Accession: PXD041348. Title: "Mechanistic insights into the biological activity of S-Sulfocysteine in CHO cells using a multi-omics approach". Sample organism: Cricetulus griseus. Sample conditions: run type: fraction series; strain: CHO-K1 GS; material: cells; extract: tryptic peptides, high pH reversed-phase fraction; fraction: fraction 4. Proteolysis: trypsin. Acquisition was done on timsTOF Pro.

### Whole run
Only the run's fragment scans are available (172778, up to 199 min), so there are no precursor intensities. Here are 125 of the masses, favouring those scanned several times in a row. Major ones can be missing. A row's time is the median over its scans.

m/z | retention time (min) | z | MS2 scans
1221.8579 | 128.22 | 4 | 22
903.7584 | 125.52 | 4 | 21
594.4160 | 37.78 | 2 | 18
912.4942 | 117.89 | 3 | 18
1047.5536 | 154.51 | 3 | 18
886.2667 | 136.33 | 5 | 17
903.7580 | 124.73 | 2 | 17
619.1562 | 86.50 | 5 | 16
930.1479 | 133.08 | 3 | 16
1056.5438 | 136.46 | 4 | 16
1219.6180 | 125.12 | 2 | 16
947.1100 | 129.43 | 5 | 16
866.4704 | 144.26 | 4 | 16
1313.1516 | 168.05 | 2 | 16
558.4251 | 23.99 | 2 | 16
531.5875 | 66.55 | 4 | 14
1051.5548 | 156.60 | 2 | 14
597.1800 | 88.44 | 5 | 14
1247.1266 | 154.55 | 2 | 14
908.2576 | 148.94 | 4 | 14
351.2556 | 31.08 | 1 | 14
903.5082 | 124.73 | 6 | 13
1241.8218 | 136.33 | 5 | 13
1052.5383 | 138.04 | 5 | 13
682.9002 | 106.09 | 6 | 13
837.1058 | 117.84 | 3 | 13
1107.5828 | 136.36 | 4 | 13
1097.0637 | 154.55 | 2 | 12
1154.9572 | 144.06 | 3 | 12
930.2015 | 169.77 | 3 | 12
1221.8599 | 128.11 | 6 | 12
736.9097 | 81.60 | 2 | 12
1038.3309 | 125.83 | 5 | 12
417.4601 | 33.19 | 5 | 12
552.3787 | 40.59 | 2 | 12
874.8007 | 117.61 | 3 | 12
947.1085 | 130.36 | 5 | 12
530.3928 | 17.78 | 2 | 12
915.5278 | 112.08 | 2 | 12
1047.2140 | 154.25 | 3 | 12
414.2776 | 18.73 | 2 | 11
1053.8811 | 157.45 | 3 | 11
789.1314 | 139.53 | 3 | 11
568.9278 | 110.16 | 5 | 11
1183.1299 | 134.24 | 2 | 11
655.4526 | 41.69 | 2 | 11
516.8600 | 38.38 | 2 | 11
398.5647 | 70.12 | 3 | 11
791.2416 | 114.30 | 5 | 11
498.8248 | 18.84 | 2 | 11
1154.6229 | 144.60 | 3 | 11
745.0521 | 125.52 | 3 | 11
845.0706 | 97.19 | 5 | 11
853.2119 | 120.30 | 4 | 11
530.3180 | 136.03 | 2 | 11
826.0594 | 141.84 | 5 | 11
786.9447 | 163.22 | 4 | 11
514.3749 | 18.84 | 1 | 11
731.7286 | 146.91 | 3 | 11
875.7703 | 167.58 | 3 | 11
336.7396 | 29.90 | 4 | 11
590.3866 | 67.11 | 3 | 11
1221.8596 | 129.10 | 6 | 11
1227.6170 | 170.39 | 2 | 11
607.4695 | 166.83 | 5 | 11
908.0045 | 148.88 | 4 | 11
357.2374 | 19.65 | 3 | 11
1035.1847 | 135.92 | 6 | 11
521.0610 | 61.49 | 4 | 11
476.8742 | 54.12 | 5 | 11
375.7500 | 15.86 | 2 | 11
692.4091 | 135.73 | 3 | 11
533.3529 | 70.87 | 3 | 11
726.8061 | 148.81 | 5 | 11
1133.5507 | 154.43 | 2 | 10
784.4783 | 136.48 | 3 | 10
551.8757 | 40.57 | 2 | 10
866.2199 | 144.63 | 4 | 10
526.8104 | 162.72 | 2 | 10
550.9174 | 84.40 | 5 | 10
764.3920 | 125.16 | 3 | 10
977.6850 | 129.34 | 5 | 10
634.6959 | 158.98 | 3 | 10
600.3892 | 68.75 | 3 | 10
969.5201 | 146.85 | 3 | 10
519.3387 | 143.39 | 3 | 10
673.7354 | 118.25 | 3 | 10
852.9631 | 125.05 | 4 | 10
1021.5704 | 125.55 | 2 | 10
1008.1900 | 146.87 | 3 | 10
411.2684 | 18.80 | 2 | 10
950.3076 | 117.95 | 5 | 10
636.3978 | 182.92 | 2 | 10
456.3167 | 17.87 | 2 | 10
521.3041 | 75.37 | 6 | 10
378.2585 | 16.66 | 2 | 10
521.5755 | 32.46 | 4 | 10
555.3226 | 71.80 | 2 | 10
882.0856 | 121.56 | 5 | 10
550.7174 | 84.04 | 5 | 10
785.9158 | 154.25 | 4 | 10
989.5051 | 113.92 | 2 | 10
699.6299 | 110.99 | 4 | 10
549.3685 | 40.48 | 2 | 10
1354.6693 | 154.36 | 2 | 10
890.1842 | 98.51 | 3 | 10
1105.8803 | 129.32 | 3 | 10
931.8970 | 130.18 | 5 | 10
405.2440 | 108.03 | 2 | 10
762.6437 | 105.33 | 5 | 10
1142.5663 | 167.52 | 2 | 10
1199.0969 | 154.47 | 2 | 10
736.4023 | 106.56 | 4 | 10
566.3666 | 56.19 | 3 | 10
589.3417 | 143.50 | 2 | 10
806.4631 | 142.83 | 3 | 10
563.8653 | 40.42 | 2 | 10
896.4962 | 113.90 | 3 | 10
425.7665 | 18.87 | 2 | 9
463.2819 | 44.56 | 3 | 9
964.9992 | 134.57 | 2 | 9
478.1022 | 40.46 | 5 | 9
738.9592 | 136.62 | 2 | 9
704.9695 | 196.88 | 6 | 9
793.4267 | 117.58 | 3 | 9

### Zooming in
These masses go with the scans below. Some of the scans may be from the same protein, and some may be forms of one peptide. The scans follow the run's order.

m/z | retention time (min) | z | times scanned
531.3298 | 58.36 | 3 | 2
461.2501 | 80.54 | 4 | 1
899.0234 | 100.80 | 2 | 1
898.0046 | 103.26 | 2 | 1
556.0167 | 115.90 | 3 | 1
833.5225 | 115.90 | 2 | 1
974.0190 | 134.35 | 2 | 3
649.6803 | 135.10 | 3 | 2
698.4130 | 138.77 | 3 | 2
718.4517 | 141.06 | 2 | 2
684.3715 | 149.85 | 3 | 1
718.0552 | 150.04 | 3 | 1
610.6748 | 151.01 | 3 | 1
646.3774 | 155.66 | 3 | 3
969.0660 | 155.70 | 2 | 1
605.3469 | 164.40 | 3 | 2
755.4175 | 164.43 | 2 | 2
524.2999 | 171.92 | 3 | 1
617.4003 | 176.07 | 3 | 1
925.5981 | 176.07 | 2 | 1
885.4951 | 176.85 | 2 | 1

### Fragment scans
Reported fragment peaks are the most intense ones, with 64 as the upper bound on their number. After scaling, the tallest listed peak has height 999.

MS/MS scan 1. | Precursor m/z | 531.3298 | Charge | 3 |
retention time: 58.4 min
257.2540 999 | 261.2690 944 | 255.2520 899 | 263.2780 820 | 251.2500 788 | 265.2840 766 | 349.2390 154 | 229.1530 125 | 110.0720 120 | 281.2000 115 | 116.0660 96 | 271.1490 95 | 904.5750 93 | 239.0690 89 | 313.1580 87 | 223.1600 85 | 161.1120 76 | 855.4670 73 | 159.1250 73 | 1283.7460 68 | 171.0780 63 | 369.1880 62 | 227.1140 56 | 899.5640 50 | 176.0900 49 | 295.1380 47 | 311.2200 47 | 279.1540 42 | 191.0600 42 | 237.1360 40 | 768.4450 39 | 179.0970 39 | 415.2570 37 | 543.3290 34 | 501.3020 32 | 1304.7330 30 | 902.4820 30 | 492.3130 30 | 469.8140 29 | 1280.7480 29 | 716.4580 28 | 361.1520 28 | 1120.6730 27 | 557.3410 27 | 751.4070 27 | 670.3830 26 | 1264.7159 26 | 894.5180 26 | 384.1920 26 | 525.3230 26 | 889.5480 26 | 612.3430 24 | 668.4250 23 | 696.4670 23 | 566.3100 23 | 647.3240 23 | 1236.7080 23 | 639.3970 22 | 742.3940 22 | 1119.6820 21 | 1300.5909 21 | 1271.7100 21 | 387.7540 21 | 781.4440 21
Peptide candidates:
#1 (tmtpro)-K(tmtpro)SPQSALPR	0.45
Assigned peaks:
* 543.33 = y5+
* 768.45 = y7+
* 855.47 = y8+
* 751.41 = y7-NH3+
* 904.58 = b3-NH3+
* 1119.68 = b5-NH3+
* 525.32 = p-H2O+++

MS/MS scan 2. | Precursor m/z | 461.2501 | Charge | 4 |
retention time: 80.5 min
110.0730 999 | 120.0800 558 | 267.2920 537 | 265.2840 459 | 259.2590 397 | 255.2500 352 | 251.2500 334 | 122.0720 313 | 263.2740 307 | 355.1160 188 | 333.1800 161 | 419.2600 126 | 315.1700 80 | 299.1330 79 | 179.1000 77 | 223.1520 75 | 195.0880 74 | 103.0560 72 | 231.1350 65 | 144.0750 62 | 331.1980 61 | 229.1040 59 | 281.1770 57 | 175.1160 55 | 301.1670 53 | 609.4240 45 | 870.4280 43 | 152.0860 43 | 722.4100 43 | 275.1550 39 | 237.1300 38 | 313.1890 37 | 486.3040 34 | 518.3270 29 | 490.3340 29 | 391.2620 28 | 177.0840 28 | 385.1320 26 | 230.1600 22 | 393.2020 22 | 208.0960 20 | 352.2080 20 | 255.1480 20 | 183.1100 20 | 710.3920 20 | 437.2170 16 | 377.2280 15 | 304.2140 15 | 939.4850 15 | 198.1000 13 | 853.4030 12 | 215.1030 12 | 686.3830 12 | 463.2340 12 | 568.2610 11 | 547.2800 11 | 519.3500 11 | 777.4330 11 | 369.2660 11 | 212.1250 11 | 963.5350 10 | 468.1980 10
Peptide candidates:
#1 (tmtpro)-NVFGHIC(cam)SHLTPR	0.99
Assigned peaks:
* 175.12 = y1+
* 486.30 = y4+
* 710.39 = y6+
* 870.43 = y7+
* 393.20 = y10+++
* 419.26 = b1+
* 518.33 = b2+
* 722.41 = b4+
* 255.15 = y2-NH3+
* 853.40 = y7-NH3+
* 391.26 = a1+
* 490.33 = a2+
* 385.13 = int. C(cam)SH
* 110.07 = imm(H)
* 120.08 = imm(F)

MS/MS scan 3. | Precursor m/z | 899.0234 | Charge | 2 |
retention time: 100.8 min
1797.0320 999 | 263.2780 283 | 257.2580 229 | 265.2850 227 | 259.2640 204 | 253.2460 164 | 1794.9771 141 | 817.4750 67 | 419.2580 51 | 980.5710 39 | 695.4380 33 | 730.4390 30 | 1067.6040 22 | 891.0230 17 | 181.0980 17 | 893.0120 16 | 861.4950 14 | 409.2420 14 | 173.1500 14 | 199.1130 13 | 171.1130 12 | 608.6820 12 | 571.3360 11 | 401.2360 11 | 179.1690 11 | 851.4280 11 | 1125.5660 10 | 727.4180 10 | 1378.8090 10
Peptide candidates:
#1 (tmtpro)-NPTLSPSTPFK(tmtpro)	0.85
Assigned peaks:
* 695.44 = y3+
* 980.57 = y6+
* 1067.60 = y7+
* 1378.81 = y10+
* 419.26 = b1+
* 730.44 = b4+
* 817.48 = b5+
* 1797.03 = p+

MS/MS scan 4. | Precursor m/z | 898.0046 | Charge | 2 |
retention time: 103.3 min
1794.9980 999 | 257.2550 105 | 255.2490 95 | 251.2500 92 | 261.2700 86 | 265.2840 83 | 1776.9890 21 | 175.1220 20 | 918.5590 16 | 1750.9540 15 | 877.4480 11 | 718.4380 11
Peptide candidates:
#1 (tmtpro)-NVTVVTPFTTQQR	0.90
Assigned peaks:
* 175.12 = y1+
* 877.45 = y7+
* 718.44 = b4+
* 918.56 = b6+
* 1795.00 = p+

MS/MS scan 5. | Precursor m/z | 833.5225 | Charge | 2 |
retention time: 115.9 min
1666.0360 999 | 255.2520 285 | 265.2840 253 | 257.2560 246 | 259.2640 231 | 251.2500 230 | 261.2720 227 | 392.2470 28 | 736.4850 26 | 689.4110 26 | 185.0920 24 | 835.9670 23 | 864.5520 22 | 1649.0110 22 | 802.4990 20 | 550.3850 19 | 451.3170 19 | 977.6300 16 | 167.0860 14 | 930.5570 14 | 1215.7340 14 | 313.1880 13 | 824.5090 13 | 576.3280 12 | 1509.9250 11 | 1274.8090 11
Peptide candidates:
#1 (tmtpro)-SPSLLQSVVK(tmtpro)	0.90
Assigned peaks:
* 451.32 = y1+
* 550.39 = y2+
* 736.49 = y4+
* 864.55 = y5+
* 977.63 = y6+
* 1274.81 = y9+
* 392.25 = b1+
* 576.33 = b3+
* 689.41 = b4+
* 802.50 = b5+
* 930.56 = b6+
* 1215.73 = b9+
* 824.51 = p-H2O++
* 1666.04 = p+

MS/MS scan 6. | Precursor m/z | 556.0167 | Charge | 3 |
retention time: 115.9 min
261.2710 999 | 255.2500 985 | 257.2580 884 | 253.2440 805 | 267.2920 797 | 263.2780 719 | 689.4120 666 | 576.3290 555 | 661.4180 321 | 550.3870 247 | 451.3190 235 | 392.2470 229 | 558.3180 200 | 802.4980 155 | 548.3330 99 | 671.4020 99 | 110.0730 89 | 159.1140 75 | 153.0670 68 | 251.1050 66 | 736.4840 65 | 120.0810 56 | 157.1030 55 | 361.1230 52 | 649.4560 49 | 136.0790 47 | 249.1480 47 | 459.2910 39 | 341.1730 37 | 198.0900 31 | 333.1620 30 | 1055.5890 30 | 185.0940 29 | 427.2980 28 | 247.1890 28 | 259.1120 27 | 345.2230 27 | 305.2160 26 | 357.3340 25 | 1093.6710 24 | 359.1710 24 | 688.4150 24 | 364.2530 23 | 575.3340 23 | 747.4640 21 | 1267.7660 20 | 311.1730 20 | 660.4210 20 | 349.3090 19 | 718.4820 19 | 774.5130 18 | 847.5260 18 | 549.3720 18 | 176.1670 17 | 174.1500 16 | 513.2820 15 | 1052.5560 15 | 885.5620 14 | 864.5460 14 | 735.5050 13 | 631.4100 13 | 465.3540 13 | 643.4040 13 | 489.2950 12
Same neutral mass as scan 5, at another charge and at about the same time. The peaks in common include that scan's b1+, b3+, b4+, b5+, y1+, y2+, y4+ and y5+.
Peptide candidates:
#1 (tmtpro)-SPSLLQSVVK(tmtpro)	0.99
Assigned peaks:
* 451.32 = y1+
* 550.39 = y2+
* 649.46 = y3+
* 736.48 = y4+
* 864.55 = y5+
* 392.25 = b1+
* 489.30 = b2+
* 576.33 = b3+
* 689.41 = b4+
* 802.50 = b5+
* 718.48 = y4-H2O+
* 847.53 = y5-NH3+
* 558.32 = b3-H2O+
* 671.40 = b4-H2O+
* 364.25 = a1+
* 548.33 = a3+
* 661.42 = a4+
* 305.22 = tag ion

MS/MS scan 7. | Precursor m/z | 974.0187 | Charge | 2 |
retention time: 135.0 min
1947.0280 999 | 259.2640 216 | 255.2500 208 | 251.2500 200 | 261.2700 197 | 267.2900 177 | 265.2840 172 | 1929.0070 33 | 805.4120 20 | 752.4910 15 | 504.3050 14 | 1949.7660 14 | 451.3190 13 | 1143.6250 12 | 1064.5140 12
Peptide candidates:
#1 (tmtpro)-QAWDQMMSTLK(tmtpro)	0.90
Assigned peaks:
* 451.32 = y1+
* 752.49 = y4+
* 504.31 = b2+
* 805.41 = b4+
* 1064.51 = b6+
* 1947.03 = p+

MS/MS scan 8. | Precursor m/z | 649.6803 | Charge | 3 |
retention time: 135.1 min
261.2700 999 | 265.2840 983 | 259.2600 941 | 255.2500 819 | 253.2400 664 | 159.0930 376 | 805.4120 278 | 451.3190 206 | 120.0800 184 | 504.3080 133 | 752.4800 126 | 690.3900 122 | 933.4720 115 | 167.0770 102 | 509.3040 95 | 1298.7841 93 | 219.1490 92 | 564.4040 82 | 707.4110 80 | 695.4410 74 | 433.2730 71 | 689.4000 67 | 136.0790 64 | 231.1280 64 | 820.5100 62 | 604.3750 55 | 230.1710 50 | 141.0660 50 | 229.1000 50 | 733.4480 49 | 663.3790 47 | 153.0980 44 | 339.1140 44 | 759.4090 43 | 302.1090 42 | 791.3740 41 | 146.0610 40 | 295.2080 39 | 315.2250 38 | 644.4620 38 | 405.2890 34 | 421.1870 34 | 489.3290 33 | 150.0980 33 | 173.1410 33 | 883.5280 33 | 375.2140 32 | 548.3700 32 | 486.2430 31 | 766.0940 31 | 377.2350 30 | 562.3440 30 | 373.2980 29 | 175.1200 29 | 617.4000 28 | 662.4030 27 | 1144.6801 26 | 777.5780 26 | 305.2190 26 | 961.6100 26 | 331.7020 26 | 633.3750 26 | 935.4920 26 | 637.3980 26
Same neutral mass as scan 7, at another charge and at about the same time. Shared peaks include scan 7's b2+, b4+, y1+ and y4+.
Peptide candidates:
#1 (tmtpro)-QAWDQMMSTLK(tmtpro)	0.99
Assigned peaks:
* 451.32 = y1+
* 564.40 = y2+
* 752.48 = y4+
* 883.53 = y5+
* 433.27 = b1+
* 504.31 = b2+
* 690.39 = b3+
* 805.41 = b4+
* 933.47 = b5+
* 662.40 = a3+
* 159.09 = imm(W)

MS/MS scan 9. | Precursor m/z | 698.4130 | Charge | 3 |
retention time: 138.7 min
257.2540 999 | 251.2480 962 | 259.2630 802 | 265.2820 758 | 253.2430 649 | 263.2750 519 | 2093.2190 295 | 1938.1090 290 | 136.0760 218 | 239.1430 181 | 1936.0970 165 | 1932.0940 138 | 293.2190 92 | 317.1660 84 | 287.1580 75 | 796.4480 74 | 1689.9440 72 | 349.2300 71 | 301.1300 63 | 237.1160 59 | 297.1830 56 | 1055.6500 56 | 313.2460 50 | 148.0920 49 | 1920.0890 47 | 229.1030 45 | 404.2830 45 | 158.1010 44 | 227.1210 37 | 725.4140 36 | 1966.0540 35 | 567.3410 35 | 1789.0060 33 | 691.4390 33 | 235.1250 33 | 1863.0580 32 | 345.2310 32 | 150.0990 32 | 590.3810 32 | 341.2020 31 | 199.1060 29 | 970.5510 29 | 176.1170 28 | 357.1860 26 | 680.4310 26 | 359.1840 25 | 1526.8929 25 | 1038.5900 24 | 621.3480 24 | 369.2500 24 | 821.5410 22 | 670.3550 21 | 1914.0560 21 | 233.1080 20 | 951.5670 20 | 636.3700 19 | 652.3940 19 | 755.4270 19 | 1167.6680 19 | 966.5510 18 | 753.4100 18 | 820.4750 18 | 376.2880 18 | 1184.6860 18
Peptide candidates:
#1 (tmtpro)-VYSAALESFLTK(tmtpro)R	0.90
Assigned peaks:
* 821.54 = y4+
* 1055.65 = y6+
* 1184.69 = y7+
* 1526.89 = y11+
* 1689.94 = y12+
* 404.28 = b1+
* 567.34 = b2+
* 725.41 = b4+
* 796.45 = b5+
* 1038.59 = b7+
* 691.44 = y3-NH3+
* 1167.67 = y7-NH3+
* 755.43 = y11-NH3++
* 636.37 = b3-H2O+
* 376.29 = a1+
* 2093.22 = p+
* 136.08 = imm(Y)

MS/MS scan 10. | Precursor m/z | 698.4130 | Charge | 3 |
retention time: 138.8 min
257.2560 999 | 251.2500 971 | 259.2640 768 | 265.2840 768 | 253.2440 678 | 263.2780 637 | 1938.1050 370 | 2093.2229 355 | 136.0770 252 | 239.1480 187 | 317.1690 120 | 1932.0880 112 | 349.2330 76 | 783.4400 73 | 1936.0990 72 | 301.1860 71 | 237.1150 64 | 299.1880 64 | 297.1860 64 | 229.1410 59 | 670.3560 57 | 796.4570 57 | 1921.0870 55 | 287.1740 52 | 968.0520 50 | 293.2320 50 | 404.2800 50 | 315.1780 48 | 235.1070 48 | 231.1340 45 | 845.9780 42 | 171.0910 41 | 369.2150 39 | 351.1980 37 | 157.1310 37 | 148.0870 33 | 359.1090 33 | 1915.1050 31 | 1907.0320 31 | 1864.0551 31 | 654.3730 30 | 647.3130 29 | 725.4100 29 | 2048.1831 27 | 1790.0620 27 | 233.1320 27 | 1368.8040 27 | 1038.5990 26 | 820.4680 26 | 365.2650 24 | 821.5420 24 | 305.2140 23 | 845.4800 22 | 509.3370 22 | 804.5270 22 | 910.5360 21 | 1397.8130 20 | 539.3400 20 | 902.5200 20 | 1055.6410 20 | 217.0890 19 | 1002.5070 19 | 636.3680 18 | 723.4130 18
Same precursor as scan 9 and at about the same time. Recurring here: scan 9's b1+, b4+, b5+, b7+, y4+ and y6+.
Peptide candidates:
#1 (tmtpro)-VYSAALESFLTK(tmtpro)R	0.90
Assigned peaks:
* 821.54 = y4+
* 1055.64 = y6+
* 1368.80 = y9+
* 845.48 = y12++
* 404.28 = b1+
* 654.37 = b3+
* 725.41 = b4+
* 796.46 = b5+
* 1038.60 = b7+
* 804.53 = y4-NH3+
* 636.37 = b3-H2O+
* 539.34 = a2+
* 2093.22 = p+
* 136.08 = imm(Y)
* 305.21 = tag ion
* 845.98 = y12++ 13C

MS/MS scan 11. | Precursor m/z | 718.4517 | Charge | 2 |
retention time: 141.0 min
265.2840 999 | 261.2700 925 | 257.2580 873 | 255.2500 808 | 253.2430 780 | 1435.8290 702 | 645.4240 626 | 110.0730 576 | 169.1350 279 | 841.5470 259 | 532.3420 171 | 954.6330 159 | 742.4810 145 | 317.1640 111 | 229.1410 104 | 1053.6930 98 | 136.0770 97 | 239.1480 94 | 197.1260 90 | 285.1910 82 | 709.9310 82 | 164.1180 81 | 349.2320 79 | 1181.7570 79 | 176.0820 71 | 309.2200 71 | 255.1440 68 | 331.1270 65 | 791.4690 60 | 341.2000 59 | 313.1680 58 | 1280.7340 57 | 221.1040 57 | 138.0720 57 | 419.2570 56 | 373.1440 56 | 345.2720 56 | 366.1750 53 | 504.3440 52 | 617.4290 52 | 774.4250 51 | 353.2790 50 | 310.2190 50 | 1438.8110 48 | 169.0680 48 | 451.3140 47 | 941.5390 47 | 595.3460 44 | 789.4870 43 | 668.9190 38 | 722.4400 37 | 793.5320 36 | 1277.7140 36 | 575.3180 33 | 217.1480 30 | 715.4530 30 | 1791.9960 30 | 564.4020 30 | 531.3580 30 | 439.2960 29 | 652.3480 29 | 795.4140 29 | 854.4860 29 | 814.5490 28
Peptide candidates:
#1 (tmtpro)-NLLPVLVQHV	0.99
Assigned peaks:
* 255.14 = y2+
* 595.35 = y5+
* 791.47 = y7+
* 419.26 = b1+
* 532.34 = b2+
* 645.42 = b3+
* 742.48 = b4+
* 841.55 = b5+
* 954.63 = b6+
* 1053.69 = b7+
* 1181.76 = b8+
* 366.18 = y3-NH3+
* 504.34 = a2+
* 617.43 = a3+
* 709.93 = p-NH3++
* 110.07 = imm(H)

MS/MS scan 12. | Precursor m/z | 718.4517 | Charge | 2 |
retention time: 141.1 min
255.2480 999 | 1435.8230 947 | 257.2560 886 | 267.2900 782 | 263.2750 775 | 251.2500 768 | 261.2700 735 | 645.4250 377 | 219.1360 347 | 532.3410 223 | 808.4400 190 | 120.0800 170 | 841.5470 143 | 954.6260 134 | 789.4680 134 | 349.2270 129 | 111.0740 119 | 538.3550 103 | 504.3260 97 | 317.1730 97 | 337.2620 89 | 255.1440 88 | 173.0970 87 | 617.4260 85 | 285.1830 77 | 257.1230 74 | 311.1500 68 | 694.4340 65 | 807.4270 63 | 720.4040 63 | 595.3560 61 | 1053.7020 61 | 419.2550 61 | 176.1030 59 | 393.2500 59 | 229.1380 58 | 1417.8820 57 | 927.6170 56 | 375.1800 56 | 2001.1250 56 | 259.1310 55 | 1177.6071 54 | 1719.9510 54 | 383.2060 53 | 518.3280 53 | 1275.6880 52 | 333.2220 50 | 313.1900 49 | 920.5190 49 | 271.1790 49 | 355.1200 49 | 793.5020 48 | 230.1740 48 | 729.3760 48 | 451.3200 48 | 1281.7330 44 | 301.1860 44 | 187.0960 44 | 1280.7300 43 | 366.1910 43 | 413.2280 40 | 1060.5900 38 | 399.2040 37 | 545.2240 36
Same precursor as scan 11 and at about the same time. The peaks in common include scan 11's b1+, b2+, b3+, b5+, b6+, b7+, y2+ and y5+.
Peptide candidates:
#1 (tmtpro)-NLLPVLVQHV	0.90
Assigned peaks:
* 255.14 = y2+
* 383.21 = y3+
* 595.36 = y5+
* 694.43 = y6+
* 419.26 = b1+
* 532.34 = b2+
* 645.43 = b3+
* 841.55 = b5+
* 954.63 = b6+
* 1053.70 = b7+
* 617.43 = a3+

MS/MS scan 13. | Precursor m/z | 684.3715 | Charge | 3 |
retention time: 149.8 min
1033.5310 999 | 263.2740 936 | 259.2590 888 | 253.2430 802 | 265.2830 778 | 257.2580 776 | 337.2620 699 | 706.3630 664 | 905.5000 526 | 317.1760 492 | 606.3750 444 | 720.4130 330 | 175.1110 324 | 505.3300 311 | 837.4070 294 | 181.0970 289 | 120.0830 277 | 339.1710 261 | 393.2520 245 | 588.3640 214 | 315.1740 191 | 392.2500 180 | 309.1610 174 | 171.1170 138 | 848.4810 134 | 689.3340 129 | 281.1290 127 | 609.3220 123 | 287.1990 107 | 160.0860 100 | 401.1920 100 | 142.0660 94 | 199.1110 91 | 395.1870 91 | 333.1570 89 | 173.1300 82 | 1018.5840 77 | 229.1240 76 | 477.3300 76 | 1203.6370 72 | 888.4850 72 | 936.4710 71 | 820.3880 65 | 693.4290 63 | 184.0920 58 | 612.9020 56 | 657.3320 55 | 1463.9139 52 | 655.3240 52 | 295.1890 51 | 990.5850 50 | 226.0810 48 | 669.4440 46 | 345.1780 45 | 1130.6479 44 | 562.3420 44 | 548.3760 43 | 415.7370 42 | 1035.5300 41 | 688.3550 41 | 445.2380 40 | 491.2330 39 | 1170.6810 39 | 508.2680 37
Peptide candidates:
#1 (tmtpro)-SITNQGLPVMPTFWR	0.99
Assigned peaks:
* 508.27 = y3+
* 609.32 = y4+
* 706.36 = y5+
* 837.41 = y6+
* 936.47 = y7+
* 1033.53 = y8+
* 1203.64 = y10+
* 392.25 = b1+
* 505.33 = b2+
* 606.38 = b3+
* 720.41 = b4+
* 848.48 = b5+
* 905.50 = b6+
* 1018.58 = b7+
* 491.23 = y3-NH3+
* 688.36 = y5-H2O+
* 689.33 = y5-NH3+
* 345.18 = y5-NH3++
* 820.39 = y6-NH3+
* 657.33 = y11-H2O++
* 588.36 = b3-H2O+
* 888.49 = b6-NH3+
* 477.33 = a2+
* 990.59 = a7+
* 120.08 = imm(F)

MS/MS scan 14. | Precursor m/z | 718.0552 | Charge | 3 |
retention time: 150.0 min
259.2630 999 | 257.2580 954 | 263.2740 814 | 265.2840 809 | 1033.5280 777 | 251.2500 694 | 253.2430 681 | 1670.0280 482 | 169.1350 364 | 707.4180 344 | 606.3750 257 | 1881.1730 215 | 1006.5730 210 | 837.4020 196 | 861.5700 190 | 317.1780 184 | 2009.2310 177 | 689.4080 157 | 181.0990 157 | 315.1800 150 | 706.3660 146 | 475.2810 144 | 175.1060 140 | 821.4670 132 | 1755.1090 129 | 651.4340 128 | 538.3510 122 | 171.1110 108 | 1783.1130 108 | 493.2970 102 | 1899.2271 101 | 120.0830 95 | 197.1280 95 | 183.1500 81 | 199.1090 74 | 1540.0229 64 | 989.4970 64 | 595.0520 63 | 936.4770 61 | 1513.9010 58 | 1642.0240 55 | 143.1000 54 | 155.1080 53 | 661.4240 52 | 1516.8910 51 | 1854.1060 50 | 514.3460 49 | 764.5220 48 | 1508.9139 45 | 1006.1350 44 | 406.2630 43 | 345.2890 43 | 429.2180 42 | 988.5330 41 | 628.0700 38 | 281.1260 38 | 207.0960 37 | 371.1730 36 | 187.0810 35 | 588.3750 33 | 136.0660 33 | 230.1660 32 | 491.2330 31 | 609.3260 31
Relative to scan 13, this peptide measures about 101.05 Da heavier. The peaks in common include that scan's y4+, y5+, y6+, y7+ and y8+. Moved by the same mass: scan 13's b1+ to 493.30 (b2+ here), b2+ to 606.38 (b3+ here), b3+ to 707.42 (b4+ here), b4+ to 821.47 (b5+ here).
Peptide candidates:
#1 (tmtpro)-TSITNQGLPVMPTFWR	0.99
Assigned peaks:
* 609.33 = y4+
* 706.37 = y5+
* 837.40 = y6+
* 936.48 = y7+
* 1033.53 = y8+
* 406.26 = b1+
* 493.30 = b2+
* 606.38 = b3+
* 707.42 = b4+
* 821.47 = b5+
* 491.23 = y3-NH3+
* 475.28 = b2-H2O+
* 588.38 = b3-H2O+
* 689.41 = b4-H2O+
* 988.53 = b7-H2O+
* 429.22 = int. VMPT
* 120.08 = imm(F)

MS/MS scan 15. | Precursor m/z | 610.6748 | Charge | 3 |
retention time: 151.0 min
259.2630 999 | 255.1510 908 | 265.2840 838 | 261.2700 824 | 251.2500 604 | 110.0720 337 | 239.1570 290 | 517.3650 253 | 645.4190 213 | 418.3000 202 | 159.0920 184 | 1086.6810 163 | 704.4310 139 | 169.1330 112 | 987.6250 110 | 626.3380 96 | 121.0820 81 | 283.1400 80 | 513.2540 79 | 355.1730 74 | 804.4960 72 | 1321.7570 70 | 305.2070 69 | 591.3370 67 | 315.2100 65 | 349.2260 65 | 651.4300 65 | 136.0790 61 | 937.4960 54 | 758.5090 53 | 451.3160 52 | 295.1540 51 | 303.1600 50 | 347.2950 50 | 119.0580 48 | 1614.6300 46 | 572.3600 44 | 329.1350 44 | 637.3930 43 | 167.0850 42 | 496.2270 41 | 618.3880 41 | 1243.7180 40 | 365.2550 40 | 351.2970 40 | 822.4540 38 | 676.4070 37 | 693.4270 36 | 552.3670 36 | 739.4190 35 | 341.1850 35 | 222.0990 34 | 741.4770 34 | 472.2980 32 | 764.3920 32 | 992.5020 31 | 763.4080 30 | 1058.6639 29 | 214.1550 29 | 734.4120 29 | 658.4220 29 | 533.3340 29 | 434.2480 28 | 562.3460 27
Peptide candidates:
#1 (tmtpro)-LVQLADM(ox)LLNHSR	0.99
Assigned peaks:
* 513.25 = y4+
* 626.34 = y5+
* 739.42 = y6+
* 418.30 = b1+
* 517.37 = b2+
* 645.42 = b3+
* 758.51 = b4+
* 496.23 = y4-NH3+
* 822.45 = y7-CH4SO+
* 741.48 = b4-NH3+
* 110.07 = imm(H)

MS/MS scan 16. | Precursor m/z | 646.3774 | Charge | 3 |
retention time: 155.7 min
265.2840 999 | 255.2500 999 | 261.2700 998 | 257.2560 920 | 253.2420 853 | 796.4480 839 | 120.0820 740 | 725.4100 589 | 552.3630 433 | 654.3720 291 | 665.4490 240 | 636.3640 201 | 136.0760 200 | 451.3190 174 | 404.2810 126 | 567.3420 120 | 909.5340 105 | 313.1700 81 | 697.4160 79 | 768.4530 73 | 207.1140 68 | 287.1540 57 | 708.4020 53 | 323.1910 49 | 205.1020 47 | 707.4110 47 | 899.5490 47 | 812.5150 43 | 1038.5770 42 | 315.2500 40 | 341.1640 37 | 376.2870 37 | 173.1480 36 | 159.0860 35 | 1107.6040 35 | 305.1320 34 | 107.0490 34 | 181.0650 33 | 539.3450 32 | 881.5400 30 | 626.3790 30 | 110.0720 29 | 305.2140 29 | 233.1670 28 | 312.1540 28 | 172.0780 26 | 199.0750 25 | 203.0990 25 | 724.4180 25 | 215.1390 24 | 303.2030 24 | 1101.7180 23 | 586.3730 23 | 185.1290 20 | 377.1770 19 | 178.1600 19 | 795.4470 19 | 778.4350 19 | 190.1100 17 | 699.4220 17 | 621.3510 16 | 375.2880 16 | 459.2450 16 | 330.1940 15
Compared with scan 9, the neutral mass is about 156.11 Da lighter. The peaks in common include scan 9's b1+, b2+, b4+, b5+ and b7+. Moved by the same mass: scan 9's y4+ to 665.45 (y3+ here), y6+ to 899.55 (y5+ here).
Peptide candidates:
#1 (tmtpro)-VYSAALESFLTK(tmtpro)	0.99
Assigned peaks:
* 451.32 = y1+
* 552.36 = y2+
* 665.45 = y3+
* 812.52 = y4+
* 899.55 = y5+
* 404.28 = b1+
* 567.34 = b2+
* 654.37 = b3+
* 725.41 = b4+
* 796.45 = b5+
* 909.53 = b6+
* 1038.58 = b7+
* 881.54 = y5-H2O+
* 636.36 = b3-H2O+
* 707.41 = b4-H2O+
* 778.44 = b5-H2O+
* 1107.60 = b8-H2O+
* 376.29 = a1+
* 539.35 = a2+
* 626.38 = a3+
* 697.42 = a4+
* 768.45 = a5+
* 185.13 = int. AL
* 215.14 = int. LT
* 120.08 = imm(F)
* 136.08 = imm(Y)
* 305.21 = tag ion

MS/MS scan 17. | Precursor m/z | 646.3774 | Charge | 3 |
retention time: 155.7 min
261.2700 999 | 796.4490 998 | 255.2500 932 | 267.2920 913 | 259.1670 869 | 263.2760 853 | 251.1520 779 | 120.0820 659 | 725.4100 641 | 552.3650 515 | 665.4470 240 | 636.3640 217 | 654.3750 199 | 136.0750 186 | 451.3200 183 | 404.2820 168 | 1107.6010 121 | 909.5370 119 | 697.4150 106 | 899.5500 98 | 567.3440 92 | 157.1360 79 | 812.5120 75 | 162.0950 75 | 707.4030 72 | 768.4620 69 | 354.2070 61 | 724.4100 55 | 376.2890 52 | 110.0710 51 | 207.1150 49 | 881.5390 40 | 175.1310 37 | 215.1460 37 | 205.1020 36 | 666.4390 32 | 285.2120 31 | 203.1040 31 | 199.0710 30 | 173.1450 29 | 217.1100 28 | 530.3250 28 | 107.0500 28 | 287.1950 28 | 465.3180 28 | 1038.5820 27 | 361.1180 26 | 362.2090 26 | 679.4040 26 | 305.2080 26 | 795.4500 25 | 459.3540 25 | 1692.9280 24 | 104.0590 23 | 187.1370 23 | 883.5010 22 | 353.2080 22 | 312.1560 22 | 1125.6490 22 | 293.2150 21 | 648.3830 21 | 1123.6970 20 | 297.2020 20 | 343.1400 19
Same precursor as scan 16 and at about the same time. Recurring here: scan 16's b5+, b6+, b7+, y1+, y2+, y3+, y4+ and y5+.
Peptide candidates:
#1 (tmtpro)-VYSAALESFLTK(tmtpro)	0.99
Assigned peaks:
* 451.32 = y1+
* 552.37 = y2+
* 665.45 = y3+
* 812.51 = y4+
* 899.55 = y5+
* 404.28 = b1+
* 567.34 = b2+
* 654.38 = b3+
* 725.41 = b4+
* 796.45 = b5+
* 909.54 = b6+
* 1038.58 = b7+
* 881.54 = y5-H2O+
* 636.36 = b3-H2O+
* 707.40 = b4-H2O+
* 1107.60 = b8-H2O+
* 376.29 = a1+
* 697.42 = a4+
* 362.21 = int. FLT
* 120.08 = imm(F)
* 136.08 = imm(Y)

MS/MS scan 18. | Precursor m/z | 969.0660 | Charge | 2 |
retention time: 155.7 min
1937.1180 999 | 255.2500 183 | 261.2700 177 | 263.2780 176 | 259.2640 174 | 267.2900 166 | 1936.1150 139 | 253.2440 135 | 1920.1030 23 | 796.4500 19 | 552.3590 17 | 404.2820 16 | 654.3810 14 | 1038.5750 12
Same neutral mass as scan 16, in a different charge state and at about the same time. Shared peaks include scan 16's b1+, b3+, b5+ and b7+.
Peptide candidates:
#1 (tmtpro)-VYSAALESFLTK(tmtpro)	0.90
Assigned peaks:
* 404.28 = b1+
* 654.38 = b3+
* 796.45 = b5+
* 1038.58 = b7+
* 1937.12 = p+

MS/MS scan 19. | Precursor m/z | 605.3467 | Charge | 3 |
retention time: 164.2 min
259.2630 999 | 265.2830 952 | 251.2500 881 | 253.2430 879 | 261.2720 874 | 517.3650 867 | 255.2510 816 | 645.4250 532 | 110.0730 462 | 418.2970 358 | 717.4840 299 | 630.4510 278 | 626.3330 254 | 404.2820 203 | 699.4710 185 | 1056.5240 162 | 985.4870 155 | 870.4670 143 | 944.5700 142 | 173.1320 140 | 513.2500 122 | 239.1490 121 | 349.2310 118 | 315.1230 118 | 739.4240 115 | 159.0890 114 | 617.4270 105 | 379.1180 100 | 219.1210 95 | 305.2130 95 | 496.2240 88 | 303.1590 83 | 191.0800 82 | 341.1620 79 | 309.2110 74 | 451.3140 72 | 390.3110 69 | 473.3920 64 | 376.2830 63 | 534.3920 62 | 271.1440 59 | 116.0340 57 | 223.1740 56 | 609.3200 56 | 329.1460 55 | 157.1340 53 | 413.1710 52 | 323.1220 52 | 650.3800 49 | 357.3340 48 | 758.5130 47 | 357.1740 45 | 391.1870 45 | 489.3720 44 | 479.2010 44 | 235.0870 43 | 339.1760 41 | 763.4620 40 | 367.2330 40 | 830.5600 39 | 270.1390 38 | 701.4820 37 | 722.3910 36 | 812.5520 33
Against scan 15, this peptide measures about 15.98 Da lighter. Shared peaks include scan 15's b1+, b2+, b3+, b4+, y4+, y5+ and y6+.
Peptide candidates:
#1 (tmtpro)-LVQLADMLLNHSR	0.99
Assigned peaks:
* 513.25 = y4+
* 626.33 = y5+
* 739.42 = y6+
* 870.47 = y7+
* 985.49 = y8+
* 1056.52 = y9+
* 418.30 = b1+
* 517.37 = b2+
* 645.43 = b3+
* 758.51 = b4+
* 944.57 = b6+
* 496.22 = y4-NH3+
* 722.39 = y6-NH3+
* 489.37 = a2+
* 617.43 = a3+
* 110.07 = imm(H)
* 305.21 = tag ion

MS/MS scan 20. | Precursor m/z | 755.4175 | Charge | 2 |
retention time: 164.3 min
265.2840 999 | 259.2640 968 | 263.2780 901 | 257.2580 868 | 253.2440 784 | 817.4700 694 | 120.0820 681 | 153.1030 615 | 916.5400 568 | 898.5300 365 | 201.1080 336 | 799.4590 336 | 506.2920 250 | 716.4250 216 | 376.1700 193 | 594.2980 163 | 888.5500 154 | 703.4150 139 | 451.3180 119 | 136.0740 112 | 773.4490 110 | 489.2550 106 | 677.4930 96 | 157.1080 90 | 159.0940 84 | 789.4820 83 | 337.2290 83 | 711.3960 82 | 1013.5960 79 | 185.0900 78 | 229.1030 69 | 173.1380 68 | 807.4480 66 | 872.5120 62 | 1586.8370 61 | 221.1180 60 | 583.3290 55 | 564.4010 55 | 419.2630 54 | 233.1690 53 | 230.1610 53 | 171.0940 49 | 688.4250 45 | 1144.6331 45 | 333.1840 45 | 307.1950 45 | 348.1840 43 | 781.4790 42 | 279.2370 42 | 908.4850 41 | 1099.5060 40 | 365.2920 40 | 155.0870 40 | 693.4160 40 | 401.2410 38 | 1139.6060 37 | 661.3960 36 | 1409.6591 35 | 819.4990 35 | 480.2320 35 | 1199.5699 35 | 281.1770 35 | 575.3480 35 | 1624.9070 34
Peptide candidates:
#1 (tmtpro)-NSPLTVPMFLS	0.99
Assigned peaks:
* 594.30 = y5+
* 419.26 = b1+
* 506.29 = b2+
* 716.43 = b4+
* 817.47 = b5+
* 916.54 = b6+
* 1013.60 = b7+
* 1144.63 = b8+
* 489.26 = b2-NH3+
* 799.46 = b5-H2O+
* 898.53 = b6-H2O+
* 575.35 = a3+
* 789.48 = a5+
* 888.55 = a6+
* 376.17 = int. PMF
* 120.08 = imm(F)

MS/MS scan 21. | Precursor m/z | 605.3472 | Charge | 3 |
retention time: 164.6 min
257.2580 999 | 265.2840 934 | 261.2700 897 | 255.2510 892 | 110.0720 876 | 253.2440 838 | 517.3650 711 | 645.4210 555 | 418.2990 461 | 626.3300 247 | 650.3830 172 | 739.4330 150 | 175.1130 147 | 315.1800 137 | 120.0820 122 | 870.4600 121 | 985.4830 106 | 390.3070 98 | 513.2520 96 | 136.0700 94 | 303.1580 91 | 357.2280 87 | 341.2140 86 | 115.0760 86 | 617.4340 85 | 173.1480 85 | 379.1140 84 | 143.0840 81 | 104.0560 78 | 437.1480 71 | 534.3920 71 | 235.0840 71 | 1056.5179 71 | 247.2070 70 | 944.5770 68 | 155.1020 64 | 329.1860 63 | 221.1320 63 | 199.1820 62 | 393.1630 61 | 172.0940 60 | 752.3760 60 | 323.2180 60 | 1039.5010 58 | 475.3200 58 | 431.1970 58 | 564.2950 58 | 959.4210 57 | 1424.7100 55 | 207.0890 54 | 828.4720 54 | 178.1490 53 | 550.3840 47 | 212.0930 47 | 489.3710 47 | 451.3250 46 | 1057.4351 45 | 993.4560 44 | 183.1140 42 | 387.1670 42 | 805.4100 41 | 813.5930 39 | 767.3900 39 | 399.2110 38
Same precursor as scan 19 and at about the same time. Recurring here: scan 19's b3+, b6+, y4+, y5+, y6+, y7+, y8+ and y9+.
Peptide candidates:
#1 (tmtpro)-LVQLADMLLNHSR	0.99
Assigned peaks:
* 399.21 = y3+
* 513.25 = y4+
* 626.33 = y5+
* 739.43 = y6+
* 870.46 = y7+
* 985.48 = y8+
* 1056.52 = y9+
* 418.30 = b1+
* 517.37 = b2+
* 645.42 = b3+
* 944.58 = b6+
* 1039.50 = y9-NH3+
* 390.31 = a1+
* 489.37 = a2+
* 617.43 = a3+
* 431.20 = int. LADM
* 110.07 = imm(H)

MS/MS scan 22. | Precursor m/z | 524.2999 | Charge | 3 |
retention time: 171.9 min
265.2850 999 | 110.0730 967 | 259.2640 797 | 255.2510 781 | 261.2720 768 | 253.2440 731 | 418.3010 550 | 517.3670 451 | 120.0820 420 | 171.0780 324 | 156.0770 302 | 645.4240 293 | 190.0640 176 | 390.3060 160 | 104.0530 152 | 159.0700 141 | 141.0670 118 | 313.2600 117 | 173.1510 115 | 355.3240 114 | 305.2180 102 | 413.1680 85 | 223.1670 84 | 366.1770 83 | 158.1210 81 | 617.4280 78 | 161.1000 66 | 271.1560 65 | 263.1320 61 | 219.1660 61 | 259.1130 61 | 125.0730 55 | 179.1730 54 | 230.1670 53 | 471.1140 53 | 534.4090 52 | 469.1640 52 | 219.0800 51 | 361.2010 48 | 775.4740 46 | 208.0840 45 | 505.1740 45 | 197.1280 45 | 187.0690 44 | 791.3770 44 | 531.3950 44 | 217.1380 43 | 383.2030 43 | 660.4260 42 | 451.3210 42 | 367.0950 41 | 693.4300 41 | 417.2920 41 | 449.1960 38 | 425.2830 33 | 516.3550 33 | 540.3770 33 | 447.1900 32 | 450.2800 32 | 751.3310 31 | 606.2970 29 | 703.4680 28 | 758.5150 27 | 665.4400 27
Against scan 19, the neutral mass is about 243.14 Da lighter. Shared peaks include that scan's b1+, b2+, b3+ and b4+. Shifted by that mass: scan 19's y5+ to 383.20 (y3+ here).
Peptide candidates:
#1 (tmtpro)-LVQLADMLLNH	0.90
Assigned peaks:
* 156.08 = y1+
* 383.20 = y3+
* 418.30 = b1+
* 517.37 = b2+
* 645.42 = b3+
* 758.52 = b4+
* 366.18 = y3-NH3+
* 390.31 = a1+
* 617.43 = a3+
* 104.05 = imm(M)
* 110.07 = imm(H)

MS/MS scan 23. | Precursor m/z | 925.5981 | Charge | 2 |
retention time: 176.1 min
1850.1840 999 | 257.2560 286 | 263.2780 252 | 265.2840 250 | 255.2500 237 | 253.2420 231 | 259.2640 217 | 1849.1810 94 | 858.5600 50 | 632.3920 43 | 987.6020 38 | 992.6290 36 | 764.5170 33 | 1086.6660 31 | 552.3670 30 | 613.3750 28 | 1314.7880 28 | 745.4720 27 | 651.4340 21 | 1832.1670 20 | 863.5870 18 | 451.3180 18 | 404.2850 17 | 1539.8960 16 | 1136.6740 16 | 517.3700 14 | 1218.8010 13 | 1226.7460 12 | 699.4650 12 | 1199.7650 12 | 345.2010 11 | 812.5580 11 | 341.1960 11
Peptide candidates:
#1 (tmtpro)-VLDLIEVLVTK(tmtpro)	0.90
Assigned peaks:
* 451.32 = y1+
* 552.37 = y2+
* 651.43 = y3+
* 764.52 = y4+
* 863.59 = y5+
* 992.63 = y6+
* 1218.80 = y8+
* 404.29 = b1+
* 517.37 = b2+
* 632.39 = b3+
* 745.47 = b4+
* 858.56 = b5+
* 987.60 = b6+
* 1086.67 = b7+
* 1199.77 = b8+
* 1850.18 = p+

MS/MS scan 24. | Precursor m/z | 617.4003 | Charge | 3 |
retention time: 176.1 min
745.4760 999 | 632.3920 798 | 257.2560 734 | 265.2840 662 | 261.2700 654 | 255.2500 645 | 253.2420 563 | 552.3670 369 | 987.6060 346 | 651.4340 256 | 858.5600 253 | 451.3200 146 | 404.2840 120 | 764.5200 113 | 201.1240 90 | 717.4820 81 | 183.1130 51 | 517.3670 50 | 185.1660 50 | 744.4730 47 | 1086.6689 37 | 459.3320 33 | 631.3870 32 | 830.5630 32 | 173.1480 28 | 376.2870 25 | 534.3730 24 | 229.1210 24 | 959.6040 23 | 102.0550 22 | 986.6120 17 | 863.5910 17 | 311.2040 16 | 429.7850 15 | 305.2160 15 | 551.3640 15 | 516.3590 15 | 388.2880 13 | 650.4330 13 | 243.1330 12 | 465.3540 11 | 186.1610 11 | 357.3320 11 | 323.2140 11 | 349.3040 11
The same neutral mass as scan 23, in a different charge state and at about the same time. The peaks in common include that scan's b5+, b6+, b7+, y1+, y2+, y3+, y4+ and y5+.
Peptide candidates:
#1 (tmtpro)-VLDLIEVLVTK(tmtpro)	0.99
Assigned peaks:
* 451.32 = y1+
* 552.37 = y2+
* 651.43 = y3+
* 764.52 = y4+
* 863.59 = y5+
* 404.28 = b1+
* 517.37 = b2+
* 632.39 = b3+
* 745.48 = b4+
* 858.56 = b5+
* 987.61 = b6+
* 1086.67 = b7+
* 376.29 = a1+
* 717.48 = a4+
* 830.56 = a5+
* 959.60 = a6+
* 183.11 = int. VT-H2O
* 201.12 = int. VT
* 243.13 = int. IE
* 102.06 = imm(E)
* 305.22 = tag ion

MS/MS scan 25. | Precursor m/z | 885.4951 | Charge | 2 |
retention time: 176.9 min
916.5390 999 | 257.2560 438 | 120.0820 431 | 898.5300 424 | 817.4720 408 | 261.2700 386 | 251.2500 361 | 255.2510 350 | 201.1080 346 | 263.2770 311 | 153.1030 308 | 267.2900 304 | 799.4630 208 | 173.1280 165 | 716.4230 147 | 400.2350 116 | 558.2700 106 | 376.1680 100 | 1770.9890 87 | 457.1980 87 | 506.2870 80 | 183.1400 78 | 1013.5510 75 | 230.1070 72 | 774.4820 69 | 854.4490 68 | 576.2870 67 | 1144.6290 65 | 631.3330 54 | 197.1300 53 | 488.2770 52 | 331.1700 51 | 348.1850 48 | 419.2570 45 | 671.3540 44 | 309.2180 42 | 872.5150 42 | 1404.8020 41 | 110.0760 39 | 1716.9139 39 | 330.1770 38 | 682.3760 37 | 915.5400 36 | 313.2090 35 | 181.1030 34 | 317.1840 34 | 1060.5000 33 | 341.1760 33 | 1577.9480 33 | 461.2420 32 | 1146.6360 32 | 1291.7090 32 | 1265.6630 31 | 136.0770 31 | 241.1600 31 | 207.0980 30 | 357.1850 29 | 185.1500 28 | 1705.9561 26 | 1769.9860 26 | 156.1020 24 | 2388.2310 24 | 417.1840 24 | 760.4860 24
Compared with scan 20, the neutral mass is about 260.16 Da heavier. Recurring here: scan 20's b1+, b2+, b4+, b5+, b6+ and b8+. Shifted by that mass: scan 20's y5+ to 854.45 (y7+ here).
Peptide candidates:
#1 (tmtpro)-NSPLTVPMFLSLF	0.99
Assigned peaks:
* 854.45 = y7+
* 419.26 = b1+
* 506.29 = b2+
* 716.42 = b4+
* 817.47 = b5+
* 916.54 = b6+
* 1144.63 = b8+
* 1291.71 = b9+
* 1404.80 = b10+
* 348.19 = y3-H2O+
* 488.28 = b2-H2O+
* 799.46 = b5-H2O+
* 898.53 = b6-H2O+
* 1769.99 = p+
* 376.17 = int. PMF
* 576.29 = int. PMFLS
* 120.08 = imm(F)

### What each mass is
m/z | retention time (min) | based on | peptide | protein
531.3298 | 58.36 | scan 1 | (tmtpro)-K(tmtpro)SPQSALPR (only a guess) | Mybbp1a, if the peptide is right
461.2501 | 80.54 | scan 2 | (tmtpro)-NVFGHIC(cam)SHLTPR | Mybbp1a
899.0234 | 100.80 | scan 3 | (tmtpro)-NPTLSPSTPFK(tmtpro) | Mybbp1a
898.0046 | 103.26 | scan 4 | (tmtpro)-NVTVVTPFTTQQR | Mybbp1a
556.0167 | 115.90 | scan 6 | (tmtpro)-SPSLLQSVVK(tmtpro) | Mybbp1a
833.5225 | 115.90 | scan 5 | (tmtpro)-SPSLLQSVVK(tmtpro) | Mybbp1a
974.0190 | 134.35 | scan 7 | (tmtpro)-QAWDQMMSTLK(tmtpro) | Mybbp1a
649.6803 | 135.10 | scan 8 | (tmtpro)-QAWDQMMSTLK(tmtpro) | Mybbp1a
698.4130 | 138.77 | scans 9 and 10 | (tmtpro)-VYSAALESFLTK(tmtpro)R | Mybbp1a
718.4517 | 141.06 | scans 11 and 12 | (tmtpro)-NLLPVLVQHV | Mybbp1a
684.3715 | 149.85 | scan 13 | (tmtpro)-SITNQGLPVMPTFWR | Mybbp1a
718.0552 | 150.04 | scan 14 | (tmtpro)-TSITNQGLPVMPTFWR | Mybbp1a
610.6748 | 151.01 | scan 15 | (tmtpro)-LVQLADM(ox)LLNHSR | Mybbp1a
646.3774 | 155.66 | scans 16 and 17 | (tmtpro)-VYSAALESFLTK(tmtpro) | Mybbp1a
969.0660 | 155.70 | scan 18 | (tmtpro)-VYSAALESFLTK(tmtpro) | Mybbp1a
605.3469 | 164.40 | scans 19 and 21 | (tmtpro)-LVQLADMLLNHSR | Mybbp1a
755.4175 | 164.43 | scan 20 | (tmtpro)-NSPLTVPMFLS | Mybbp1a
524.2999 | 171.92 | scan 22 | (tmtpro)-LVQLADMLLNH | Mybbp1a
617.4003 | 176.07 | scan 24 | (tmtpro)-VLDLIEVLVTK(tmtpro) | Mybbp1a
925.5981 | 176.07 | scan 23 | (tmtpro)-VLDLIEVLVTK(tmtpro) | Mybbp1a
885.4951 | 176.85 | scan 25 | (tmtpro)-NSPLTVPMFLSLF | Mybbp1a

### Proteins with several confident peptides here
- Scans 2, 3, 4, 5, 6, 7, 8, 9, 10, 11, 12, 13, 14, 15, 16, 17, 18, 19, 20, 21, 22, 23, 24 and 25: 15 peptides of Myb-binding protein 1A isoform X3 (Mybbp1a, A0A9J7GDD4). These scans cover residues 377-392, 544-580, 671-683, 828-838, 977-1002, 1011-1020, 1254-1264 and 1326-1335 of its 1347 residues. Scan 1 may belong here too.